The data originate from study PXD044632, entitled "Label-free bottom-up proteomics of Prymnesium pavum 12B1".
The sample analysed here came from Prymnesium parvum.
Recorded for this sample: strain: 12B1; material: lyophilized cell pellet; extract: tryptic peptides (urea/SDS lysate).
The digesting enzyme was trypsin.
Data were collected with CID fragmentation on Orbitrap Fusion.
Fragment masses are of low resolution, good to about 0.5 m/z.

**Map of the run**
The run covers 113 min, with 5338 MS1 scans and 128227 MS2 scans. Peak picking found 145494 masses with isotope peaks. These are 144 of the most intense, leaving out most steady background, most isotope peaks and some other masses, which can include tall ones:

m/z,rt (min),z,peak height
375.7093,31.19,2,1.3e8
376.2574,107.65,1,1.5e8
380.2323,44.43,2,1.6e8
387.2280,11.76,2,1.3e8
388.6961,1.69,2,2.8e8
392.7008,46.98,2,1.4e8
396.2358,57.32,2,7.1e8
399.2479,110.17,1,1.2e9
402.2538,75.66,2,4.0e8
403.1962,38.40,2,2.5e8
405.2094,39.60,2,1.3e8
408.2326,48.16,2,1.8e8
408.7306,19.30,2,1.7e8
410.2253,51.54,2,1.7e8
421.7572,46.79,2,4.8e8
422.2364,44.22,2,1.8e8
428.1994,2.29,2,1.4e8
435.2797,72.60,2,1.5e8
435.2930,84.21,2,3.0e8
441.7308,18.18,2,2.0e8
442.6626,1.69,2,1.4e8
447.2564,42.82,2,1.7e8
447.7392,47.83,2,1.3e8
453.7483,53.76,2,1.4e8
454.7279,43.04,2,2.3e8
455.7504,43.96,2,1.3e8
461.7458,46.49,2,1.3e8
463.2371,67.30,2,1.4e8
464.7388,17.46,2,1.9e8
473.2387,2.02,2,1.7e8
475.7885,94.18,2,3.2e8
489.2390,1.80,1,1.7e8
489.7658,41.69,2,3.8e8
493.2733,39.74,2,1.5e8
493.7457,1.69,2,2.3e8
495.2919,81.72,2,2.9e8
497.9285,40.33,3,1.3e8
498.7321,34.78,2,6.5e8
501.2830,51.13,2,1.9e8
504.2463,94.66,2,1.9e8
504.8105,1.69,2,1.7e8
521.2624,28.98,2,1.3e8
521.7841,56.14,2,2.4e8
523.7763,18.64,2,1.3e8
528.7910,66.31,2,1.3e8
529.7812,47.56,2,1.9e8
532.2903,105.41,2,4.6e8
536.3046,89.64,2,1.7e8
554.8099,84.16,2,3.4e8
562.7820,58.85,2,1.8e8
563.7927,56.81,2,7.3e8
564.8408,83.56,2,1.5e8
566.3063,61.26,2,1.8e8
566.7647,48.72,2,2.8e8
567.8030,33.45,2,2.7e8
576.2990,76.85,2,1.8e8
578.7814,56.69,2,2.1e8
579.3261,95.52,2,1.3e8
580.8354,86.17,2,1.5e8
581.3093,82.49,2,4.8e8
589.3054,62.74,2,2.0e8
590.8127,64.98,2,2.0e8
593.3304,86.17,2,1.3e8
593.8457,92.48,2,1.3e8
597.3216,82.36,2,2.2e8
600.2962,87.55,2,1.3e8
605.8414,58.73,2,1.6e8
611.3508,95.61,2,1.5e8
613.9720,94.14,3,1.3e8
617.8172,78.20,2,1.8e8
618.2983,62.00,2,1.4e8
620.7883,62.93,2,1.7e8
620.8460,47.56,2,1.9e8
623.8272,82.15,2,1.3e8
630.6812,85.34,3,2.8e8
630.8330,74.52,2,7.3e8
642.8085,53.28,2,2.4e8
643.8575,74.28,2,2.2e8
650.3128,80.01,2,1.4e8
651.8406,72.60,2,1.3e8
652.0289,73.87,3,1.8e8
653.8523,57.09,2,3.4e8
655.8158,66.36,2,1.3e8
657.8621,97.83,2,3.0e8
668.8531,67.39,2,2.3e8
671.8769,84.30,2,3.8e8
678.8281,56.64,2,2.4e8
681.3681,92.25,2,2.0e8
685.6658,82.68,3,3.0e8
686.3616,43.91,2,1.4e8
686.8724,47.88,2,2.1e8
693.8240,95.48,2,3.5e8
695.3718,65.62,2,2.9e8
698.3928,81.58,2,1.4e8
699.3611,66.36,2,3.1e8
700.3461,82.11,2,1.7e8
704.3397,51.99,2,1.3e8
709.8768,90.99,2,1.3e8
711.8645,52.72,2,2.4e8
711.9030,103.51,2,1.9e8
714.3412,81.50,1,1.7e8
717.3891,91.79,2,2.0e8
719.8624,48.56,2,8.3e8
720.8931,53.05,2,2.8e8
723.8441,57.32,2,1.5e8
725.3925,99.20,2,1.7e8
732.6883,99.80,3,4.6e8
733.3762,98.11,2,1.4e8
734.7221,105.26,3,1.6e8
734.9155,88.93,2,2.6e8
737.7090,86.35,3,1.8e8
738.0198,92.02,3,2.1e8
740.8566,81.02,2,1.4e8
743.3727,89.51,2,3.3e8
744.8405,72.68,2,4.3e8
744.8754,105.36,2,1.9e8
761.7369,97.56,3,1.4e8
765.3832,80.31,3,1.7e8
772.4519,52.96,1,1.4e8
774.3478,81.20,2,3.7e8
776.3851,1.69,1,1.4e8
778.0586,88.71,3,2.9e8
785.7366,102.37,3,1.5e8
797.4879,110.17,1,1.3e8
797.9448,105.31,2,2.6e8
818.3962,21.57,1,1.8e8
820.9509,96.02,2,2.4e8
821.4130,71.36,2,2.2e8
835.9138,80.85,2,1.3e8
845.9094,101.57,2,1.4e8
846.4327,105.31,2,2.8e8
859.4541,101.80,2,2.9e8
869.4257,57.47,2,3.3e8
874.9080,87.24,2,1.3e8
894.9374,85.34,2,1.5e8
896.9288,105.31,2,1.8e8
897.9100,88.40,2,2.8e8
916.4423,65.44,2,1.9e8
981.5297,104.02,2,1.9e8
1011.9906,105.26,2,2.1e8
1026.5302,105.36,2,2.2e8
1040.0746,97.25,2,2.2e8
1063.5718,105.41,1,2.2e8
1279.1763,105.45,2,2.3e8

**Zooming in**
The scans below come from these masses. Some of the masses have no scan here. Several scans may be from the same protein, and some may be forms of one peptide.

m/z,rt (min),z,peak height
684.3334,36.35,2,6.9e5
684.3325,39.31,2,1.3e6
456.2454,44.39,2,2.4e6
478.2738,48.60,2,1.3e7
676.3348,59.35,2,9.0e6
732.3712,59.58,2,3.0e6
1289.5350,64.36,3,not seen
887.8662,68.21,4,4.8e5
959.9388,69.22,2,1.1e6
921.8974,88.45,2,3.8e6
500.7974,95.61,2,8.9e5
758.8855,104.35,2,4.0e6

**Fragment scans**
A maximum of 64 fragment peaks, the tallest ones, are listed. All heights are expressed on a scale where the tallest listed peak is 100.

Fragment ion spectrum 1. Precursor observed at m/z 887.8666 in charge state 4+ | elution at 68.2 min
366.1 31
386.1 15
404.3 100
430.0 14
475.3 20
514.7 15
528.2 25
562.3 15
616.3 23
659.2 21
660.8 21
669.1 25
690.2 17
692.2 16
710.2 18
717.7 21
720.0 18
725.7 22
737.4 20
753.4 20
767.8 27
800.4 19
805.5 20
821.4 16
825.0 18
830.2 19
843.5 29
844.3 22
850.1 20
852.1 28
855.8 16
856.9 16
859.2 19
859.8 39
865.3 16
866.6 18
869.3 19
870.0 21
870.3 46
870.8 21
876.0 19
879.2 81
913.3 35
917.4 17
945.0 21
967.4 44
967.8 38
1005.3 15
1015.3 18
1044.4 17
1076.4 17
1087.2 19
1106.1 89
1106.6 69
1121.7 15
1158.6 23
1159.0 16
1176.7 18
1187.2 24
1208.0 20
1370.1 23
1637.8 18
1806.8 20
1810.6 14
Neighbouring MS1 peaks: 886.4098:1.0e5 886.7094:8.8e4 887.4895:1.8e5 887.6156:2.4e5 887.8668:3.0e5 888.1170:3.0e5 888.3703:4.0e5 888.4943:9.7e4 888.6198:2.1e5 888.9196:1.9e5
Possible sequences: unidentified

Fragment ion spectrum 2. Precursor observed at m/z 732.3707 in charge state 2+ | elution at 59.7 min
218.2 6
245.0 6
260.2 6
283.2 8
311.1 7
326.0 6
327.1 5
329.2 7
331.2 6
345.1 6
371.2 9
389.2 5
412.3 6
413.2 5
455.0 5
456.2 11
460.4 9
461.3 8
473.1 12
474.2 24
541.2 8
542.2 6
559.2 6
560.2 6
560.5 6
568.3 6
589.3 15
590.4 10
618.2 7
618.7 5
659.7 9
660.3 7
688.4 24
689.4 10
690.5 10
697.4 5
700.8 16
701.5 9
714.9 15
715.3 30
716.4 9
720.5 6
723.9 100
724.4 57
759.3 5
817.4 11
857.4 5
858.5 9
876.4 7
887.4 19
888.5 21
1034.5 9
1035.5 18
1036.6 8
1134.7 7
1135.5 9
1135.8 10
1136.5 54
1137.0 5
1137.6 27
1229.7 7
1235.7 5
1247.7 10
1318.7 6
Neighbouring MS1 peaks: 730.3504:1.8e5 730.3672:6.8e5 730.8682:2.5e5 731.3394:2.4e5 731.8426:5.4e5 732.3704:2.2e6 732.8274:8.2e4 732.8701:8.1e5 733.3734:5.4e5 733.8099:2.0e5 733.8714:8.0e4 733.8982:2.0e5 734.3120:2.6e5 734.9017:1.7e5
Possible sequences:
1) AGTVTM(+15.99)AQVEEIAK [near certain, 99%]
Annotation: 218.2 = y2 | 311.1 = b4-H2O | 329.2 = b4 | 331.2 = y3 | 412.3 = b5-H2O | 460.4 = y4 | 568.3 = y10 2+ | 589.3 = y5 | 688.4 = y6 | 689.4 = y6 isotope | 724.4 = precursor-NH3 2+ | 759.3 = b8-NH3 | 857.4 = b9-H2O | 887.4 = y8 | 1034.5 = y9 | 1135.5 = y10 | 1318.7 = y12-NH3

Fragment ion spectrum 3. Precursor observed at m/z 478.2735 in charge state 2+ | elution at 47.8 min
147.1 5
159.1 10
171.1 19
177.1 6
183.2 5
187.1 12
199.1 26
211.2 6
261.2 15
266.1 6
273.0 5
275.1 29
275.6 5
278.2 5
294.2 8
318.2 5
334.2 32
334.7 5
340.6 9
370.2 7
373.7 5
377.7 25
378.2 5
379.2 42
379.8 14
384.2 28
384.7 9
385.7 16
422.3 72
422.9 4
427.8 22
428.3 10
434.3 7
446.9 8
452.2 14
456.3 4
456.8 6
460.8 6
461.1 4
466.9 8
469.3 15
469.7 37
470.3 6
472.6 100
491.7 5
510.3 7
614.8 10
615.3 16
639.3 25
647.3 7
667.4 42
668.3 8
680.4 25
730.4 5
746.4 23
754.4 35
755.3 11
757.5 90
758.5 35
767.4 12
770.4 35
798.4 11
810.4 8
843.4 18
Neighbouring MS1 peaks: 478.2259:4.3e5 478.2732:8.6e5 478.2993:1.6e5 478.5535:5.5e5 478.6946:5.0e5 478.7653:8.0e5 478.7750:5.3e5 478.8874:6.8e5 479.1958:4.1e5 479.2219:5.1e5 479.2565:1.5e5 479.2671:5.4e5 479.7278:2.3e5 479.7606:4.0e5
Possible sequences:
1) TPPASELLK [very likely, 90%]
Annotation: 147.1 = y1 | 171.1 = a2 | 199.1 = b2 | 278.2 = b3-H2O | 379.2 = y7 2+ | 427.8 = y8 2+ | 469.3 = precursor-H2O 2+ | 757.5 = y7 | 758.5 = y7 isotope

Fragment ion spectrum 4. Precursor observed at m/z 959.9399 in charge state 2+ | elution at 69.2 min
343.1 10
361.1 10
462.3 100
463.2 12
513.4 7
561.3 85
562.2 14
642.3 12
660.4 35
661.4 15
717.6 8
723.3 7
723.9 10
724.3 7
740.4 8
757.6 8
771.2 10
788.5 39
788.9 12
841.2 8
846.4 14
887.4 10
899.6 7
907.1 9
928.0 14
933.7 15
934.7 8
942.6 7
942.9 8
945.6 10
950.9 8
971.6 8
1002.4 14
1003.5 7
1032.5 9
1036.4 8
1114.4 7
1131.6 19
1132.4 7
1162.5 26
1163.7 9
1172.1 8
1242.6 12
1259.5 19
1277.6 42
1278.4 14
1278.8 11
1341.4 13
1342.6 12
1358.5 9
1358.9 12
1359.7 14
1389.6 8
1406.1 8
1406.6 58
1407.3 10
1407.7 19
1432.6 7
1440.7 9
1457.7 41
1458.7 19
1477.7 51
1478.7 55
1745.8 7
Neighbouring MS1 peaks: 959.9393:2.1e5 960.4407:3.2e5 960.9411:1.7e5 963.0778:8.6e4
Possible sequences:
1) LNDVAEDC(+57.02)DVQVVTADR [near certain, 99%]
Annotation: 343.1 = b3 | 462.3 = y4 | 463.2 = y4 isotope | 513.4 = b5 | 561.3 = y5 | 562.2 = y5 isotope | 642.3 = b6 | 660.4 = y6 | 661.4 = y6 isotope | 740.4 = b7-NH3 | 757.6 = b7 | 788.5 = y7 | 788.9 = y14 2+ | 846.4 = y15 2+ | 887.4 = y8 | 950.9 = precursor-H2O 2+ | 1002.4 = y9 | 1003.5 = y9 isotope | 1032.5 = b9 | 1114.4 = b10-NH3 | 1131.6 = b10 | 1132.4 = b10 isotope | 1162.5 = y10 | 1163.7 = y10 isotope | 1242.6 = b11-NH3 | 1259.5 = b11 | 1277.6 = y11 | 1278.4 = y11 isotope | 1358.5 = b12 | 1389.6 = y12-NH3 | 1406.6 = y12 | 1440.7 = b13-NH3 | 1457.7 = b13 | 1458.7 = b13 isotope | 1477.7 = y13 | 1478.7 = y13 isotope

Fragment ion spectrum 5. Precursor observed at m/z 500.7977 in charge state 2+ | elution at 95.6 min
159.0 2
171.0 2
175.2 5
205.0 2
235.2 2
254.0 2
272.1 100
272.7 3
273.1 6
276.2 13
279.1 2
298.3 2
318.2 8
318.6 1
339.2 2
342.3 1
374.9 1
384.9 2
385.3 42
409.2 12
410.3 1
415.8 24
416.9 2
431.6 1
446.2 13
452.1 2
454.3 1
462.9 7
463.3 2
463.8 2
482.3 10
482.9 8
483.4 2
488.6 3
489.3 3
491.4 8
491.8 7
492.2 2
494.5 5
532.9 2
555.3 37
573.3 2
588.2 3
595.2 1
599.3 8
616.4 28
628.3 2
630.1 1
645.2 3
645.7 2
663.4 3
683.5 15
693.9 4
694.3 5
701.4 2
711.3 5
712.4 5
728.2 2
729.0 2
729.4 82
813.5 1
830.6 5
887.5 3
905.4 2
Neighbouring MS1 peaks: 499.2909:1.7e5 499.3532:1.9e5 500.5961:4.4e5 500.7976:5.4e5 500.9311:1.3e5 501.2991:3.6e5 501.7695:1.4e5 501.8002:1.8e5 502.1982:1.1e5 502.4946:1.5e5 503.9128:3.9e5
Possible sequences:
1) GLFQGLLPR [toss-up, 50%]
2) GLFQGLIPR [toss-up, 50%]
Leucine and isoleucine cannot be told apart here.
Annotation (best match): 171.0 = b2 | 175.2 = y1 | 272.1 = y2 | 318.2 = b3 | 385.3 = y3 | 415.8 = y7 2+ | 446.2 = b4 | 491.8 = precursor-H2O 2+ | 555.3 = y5 | 599.3 = b6-NH3 | 616.4 = b6 | 683.5 = y6 | 711.3 = b7-H2O | 729.4 = b7 | 830.6 = y7

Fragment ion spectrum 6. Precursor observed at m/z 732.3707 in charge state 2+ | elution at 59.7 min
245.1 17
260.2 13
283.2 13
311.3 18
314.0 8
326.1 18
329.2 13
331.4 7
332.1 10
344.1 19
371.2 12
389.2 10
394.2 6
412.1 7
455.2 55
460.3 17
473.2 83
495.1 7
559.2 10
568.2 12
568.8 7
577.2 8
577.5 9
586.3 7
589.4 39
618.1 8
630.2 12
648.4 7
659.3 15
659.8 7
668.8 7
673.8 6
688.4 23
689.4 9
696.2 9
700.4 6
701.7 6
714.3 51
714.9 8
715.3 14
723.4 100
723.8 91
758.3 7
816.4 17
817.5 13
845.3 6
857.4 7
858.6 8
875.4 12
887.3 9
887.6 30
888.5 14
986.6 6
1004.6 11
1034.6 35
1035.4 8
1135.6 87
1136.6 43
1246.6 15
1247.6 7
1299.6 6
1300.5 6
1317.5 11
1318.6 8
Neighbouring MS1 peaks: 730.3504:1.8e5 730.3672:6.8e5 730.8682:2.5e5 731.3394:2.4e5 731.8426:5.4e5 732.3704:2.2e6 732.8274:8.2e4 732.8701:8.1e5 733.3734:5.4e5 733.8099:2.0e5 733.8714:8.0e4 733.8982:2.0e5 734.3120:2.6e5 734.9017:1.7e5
The same precursor as scan 2 and at about the same time. Recurring here: scan 2's y3, y4, y5, y6, y8, y9, y10 and y10 2+.
Possible sequences:
1) AGTVTM(+15.99)AQVEEIAK [near certain, 99%]
Annotation: 311.3 = b4-H2O | 329.2 = b4 | 331.4 = y3 | 412.1 = b5-H2O | 460.3 = y4 | 559.2 = b6-H2O | 568.2 = y10 2+ | 577.2 = b6 | 589.4 = y5 | 618.1 = y11 2+ | 630.2 = b7-H2O | 648.4 = b7 | 688.4 = y6 | 689.4 = y6 isotope | 723.4 = precursor-H2O 2+ | 758.3 = b8-H2O | 816.4 = y7 | 857.4 = b9-H2O | 875.4 = b9 | 887.6 = y8 | 888.5 = y8 isotope | 986.6 = b10-H2O | 1004.6 = b10 | 1034.6 = y9 | 1035.4 = y9 isotope | 1135.6 = y10 | 1136.6 = y10 isotope | 1246.6 = b12 | 1247.6 = b12 isotope | 1299.6 = b13-H2O | 1300.5 = b13-NH3

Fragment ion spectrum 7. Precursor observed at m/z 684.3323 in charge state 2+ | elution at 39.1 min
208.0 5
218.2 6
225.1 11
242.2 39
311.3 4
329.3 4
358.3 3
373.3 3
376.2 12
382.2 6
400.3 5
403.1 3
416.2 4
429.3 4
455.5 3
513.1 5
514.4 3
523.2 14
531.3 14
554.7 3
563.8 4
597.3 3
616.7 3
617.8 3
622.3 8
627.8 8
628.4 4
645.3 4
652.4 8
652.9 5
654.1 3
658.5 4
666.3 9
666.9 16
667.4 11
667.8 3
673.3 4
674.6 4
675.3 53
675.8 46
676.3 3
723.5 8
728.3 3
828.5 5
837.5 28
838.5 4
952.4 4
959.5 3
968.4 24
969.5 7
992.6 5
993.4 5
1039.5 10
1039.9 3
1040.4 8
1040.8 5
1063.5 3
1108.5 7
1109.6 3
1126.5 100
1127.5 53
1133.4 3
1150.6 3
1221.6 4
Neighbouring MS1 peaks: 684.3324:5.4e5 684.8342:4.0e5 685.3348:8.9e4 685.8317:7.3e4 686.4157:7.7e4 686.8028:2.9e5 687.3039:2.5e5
Possible sequences:
1) IQSAMNTVM(+15.99)GTAK [near certain, 99%]
Annotation: 218.2 = y2 | 225.1 = b2-NH3 | 242.2 = b2 | 329.3 = b3 | 358.3 = y4-H2O | 376.2 = y4 | 382.2 = b4-H2O | 400.3 = b4 | 523.2 = y5 | 531.3 = b5 | 563.8 = y11 2+ | 622.3 = y6 | 627.8 = y12 2+ | 645.3 = b6 | 675.3 = precursor-H2O 2+ | 723.5 = y7 | 728.3 = b7-H2O | 837.5 = y8 | 838.5 = y8 isotope | 968.4 = y9 | 969.5 = y9 isotope | 1039.5 = y10 | 1108.5 = y11-H2O | 1109.6 = y11-H2O isotope | 1126.5 = y11 | 1127.5 = y11 isotope | 1133.4 = b11-NH3 | 1150.6 = b11 | 1221.6 = b12

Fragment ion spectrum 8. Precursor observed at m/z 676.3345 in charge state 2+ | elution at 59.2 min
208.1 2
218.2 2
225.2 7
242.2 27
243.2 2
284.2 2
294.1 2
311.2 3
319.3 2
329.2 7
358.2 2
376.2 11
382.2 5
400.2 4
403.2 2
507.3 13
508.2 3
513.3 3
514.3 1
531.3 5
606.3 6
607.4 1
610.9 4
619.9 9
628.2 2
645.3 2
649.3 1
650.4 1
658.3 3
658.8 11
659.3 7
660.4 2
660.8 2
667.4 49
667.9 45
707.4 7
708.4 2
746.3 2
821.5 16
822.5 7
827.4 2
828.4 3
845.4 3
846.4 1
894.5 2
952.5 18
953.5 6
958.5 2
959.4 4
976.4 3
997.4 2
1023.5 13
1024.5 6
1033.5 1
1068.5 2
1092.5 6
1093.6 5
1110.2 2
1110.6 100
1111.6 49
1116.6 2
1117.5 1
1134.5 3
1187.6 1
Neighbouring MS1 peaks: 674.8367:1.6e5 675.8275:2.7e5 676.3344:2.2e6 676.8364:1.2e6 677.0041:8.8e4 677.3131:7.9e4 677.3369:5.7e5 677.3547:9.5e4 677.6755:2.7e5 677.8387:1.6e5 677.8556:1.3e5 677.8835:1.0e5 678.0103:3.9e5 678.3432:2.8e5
Compared with scan 7, this peptide measures about 16.00 Da lighter. The peaks in common include scan 7's b2, b3, b4, b5, b6, y2 and y4. Shifted by that mass: scan 7's b11 to 1134.5, y5 to 507.3, y6 to 606.3, y7 to 707.4, y8 to 821.5.
Possible sequences:
1) IQSAMNTVMGTAK [near certain, 99%]
Annotation: 218.2 = y2 | 225.2 = b2-NH3 | 242.2 = b2 | 311.2 = b3-H2O | 319.3 = y3 | 329.2 = b3 | 376.2 = y4 | 382.2 = b4-H2O | 400.2 = b4 | 507.3 = y5 | 508.2 = y5 isotope | 513.3 = b5-H2O | 531.3 = b5 | 606.3 = y6 | 607.4 = y6 isotope | 619.9 = y12 2+ | 628.2 = b6-NH3 | 645.3 = b6 | 667.4 = precursor-H2O 2+ | 707.4 = y7 | 708.4 = y7 isotope | 821.5 = y8 | 822.5 = y8 isotope | 828.4 = b8-NH3 | 845.4 = b8 | 846.4 = b8 isotope | 952.5 = y9 | 953.5 = y9 isotope | 958.5 = b9-H2O | 959.4 = b9-NH3 | 976.4 = b9 | 1023.5 = y10 | 1024.5 = y10 isotope | 1033.5 = b10 | 1092.5 = y11-H2O | 1110.6 = y11 | 1111.6 = y11 isotope | 1116.6 = b11-H2O | 1134.5 = b11 | 1187.6 = b12-H2O

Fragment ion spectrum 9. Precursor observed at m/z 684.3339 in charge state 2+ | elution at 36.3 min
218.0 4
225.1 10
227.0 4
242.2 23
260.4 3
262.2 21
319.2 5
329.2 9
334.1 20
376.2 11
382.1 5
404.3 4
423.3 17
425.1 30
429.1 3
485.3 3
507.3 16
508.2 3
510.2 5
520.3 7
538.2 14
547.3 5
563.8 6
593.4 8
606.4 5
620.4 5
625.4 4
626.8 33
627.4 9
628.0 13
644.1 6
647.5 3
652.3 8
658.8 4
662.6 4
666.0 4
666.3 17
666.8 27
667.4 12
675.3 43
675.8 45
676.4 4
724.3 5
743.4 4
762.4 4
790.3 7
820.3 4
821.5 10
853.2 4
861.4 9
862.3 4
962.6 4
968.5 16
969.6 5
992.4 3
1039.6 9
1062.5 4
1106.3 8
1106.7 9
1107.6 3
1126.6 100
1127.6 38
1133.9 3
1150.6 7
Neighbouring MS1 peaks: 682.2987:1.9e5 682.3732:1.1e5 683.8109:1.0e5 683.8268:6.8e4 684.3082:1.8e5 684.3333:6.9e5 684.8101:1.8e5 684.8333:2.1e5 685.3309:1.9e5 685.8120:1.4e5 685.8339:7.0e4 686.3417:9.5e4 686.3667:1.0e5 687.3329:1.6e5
The same precursor as scan 7, but 3 min earlier. A modification may sit on another residue here, which would move the fragments between the two sites. Shared peaks include that scan's b3, b11, y2, y4, y9, y10, y11 and y11 2+.
Possible sequences:
1) IQSAM(+15.99)NTVMGTAK [near certain, 99%]
Annotation: 218.0 = y2 | 225.1 = b2-NH3 | 242.2 = b2 | 319.2 = y3 | 329.2 = b3 | 376.2 = y4 | 507.3 = y5 | 508.2 = y5 isotope | 520.3 = y10 2+ | 547.3 = b5 | 563.8 = y11 2+ | 606.4 = y6 | 675.8 = precursor-H2O 2+ | 762.4 = b7 | 821.5 = y8 | 861.4 = b8 | 862.3 = b8 isotope | 968.5 = y9 | 969.6 = y9 isotope | 992.4 = b9 | 1039.6 = y10 | 1126.6 = y11 | 1127.6 = y11 isotope | 1150.6 = b11

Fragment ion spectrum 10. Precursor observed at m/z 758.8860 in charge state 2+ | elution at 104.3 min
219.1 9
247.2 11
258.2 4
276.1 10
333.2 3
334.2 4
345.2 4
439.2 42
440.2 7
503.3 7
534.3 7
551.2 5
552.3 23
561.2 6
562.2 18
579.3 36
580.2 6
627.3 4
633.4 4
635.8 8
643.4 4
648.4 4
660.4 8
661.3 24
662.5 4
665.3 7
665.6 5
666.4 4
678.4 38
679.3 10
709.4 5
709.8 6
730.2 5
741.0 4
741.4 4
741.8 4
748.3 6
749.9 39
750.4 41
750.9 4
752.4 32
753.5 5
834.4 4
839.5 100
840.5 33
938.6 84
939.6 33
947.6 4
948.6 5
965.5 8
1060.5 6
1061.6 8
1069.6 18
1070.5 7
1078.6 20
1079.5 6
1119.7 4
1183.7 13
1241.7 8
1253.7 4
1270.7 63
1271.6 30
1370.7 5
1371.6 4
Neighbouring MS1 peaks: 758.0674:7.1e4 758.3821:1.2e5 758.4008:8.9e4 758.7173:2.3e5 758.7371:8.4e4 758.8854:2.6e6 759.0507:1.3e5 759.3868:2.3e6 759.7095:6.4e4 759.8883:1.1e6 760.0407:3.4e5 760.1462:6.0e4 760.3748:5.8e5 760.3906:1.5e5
Possible sequences:
1) VFSNMVSSLLYEK [near certain, 99%]
Annotation: 219.1 = a2 | 247.2 = b2 | 258.2 = y2-H2O | 276.1 = y2 | 334.2 = b3 | 439.2 = y3 | 440.2 = y3 isotope | 534.3 = y4-H2O | 551.2 = a5 | 552.3 = y4 | 561.2 = b5-H2O | 562.2 = b5-NH3 | 579.3 = b5 | 580.2 = b5 isotope | 635.8 = y11 2+ | 648.4 = y5-NH3 | 660.4 = b6-H2O | 661.3 = b6-NH3 | 662.5 = b6-NH3 isotope | 665.3 = y5 | 678.4 = b6 | 679.3 = b6 isotope | 709.4 = y12 2+ | 749.9 = precursor-H2O 2+ | 752.4 = y6 | 753.5 = y6 isotope | 834.4 = b8-H2O | 839.5 = y7 | 840.5 = y7 isotope | 938.6 = y8 | 939.6 = y8 isotope | 947.6 = b9-H2O | 948.6 = b9-NH3 | 965.5 = b9 | 1060.5 = b10-H2O | 1061.6 = b10-NH3 | 1069.6 = y9 | 1070.5 = y9 isotope | 1078.6 = b10 | 1079.5 = b10 isotope | 1183.7 = y10 | 1241.7 = b11 | 1253.7 = y11-NH3 | 1270.7 = y11 | 1271.6 = y11 isotope | 1370.7 = b12 | 1371.6 = b12 isotope

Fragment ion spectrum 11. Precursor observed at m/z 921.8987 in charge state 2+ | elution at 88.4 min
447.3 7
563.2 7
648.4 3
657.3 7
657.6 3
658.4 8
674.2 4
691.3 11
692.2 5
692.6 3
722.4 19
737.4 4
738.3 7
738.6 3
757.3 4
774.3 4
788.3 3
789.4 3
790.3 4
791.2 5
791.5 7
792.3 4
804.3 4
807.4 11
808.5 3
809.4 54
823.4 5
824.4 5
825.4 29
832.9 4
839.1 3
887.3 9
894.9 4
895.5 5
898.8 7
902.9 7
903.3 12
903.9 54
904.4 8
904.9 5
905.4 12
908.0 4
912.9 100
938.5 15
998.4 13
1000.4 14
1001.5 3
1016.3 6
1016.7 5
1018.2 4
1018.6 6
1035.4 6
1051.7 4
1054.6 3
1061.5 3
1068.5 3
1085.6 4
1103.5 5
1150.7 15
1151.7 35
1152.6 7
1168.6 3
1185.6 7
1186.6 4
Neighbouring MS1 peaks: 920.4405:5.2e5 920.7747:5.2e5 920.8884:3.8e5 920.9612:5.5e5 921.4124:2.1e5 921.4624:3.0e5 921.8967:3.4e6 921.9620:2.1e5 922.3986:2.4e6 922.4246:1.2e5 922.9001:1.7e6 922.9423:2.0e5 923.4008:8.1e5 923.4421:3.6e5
Possible sequences: not identified

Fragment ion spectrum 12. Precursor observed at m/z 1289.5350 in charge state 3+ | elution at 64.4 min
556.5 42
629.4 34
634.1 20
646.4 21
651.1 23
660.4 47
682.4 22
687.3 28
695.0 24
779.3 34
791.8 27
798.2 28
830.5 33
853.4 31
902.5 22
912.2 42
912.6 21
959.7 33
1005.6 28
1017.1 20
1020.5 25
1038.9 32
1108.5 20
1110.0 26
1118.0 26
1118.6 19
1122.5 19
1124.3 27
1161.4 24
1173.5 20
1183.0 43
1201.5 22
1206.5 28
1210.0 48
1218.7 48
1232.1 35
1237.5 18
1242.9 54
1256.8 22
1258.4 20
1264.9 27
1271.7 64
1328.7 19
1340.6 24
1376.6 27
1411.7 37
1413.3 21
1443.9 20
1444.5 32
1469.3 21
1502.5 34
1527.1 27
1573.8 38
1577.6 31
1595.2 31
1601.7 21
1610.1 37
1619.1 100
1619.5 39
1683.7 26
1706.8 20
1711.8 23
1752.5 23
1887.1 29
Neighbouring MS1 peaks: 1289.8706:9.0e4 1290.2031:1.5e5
Possible sequences: none found

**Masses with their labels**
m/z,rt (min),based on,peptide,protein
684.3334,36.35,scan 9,IQSAM(+15.99)NTVMGTAK,"50S ribosomal protein L11, chloroplastic (A0AB34J561)"
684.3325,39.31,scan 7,IQSAMNTVM(+15.99)GTAK,"50S ribosomal protein L11, chloroplastic (A0AB34J561)"
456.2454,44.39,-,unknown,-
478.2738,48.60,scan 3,TPPASELLK,"50S ribosomal protein L11, chloroplastic (A0AB34J561)"
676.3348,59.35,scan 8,IQSAMNTVMGTAK,"50S ribosomal protein L11, chloroplastic (A0AB34J561)"
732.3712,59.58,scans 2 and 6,AGTVTM(+15.99)AQVEEIAK,"50S ribosomal protein L11, chloroplastic (A0AB34J561)"
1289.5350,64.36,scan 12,unknown,-
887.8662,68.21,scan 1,unknown,-
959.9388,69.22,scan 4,LNDVAEDC(+57.02)DVQVVTADR,NYN domain-containing protein (A0AB34IHS0)
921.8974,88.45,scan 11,unknown,-
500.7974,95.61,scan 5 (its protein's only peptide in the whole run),GLFQGLLPR (I or L uncertain),Mitochondrial carrier protein (A0AB34JX44) (rests on one peptide)
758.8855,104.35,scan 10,VFSNMVSSLLYEK,Proteasome subunit beta (A0AB34IX47)

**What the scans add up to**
- Scans 2, 3, 6, 7, 8 and 9: 3 peptides of 50S ribosomal protein L11, chloroplastic (AB1Y20_006159, A0AB34J561). These scans cover residues 124-132, 152-165 and 176-188 of its 197 residues.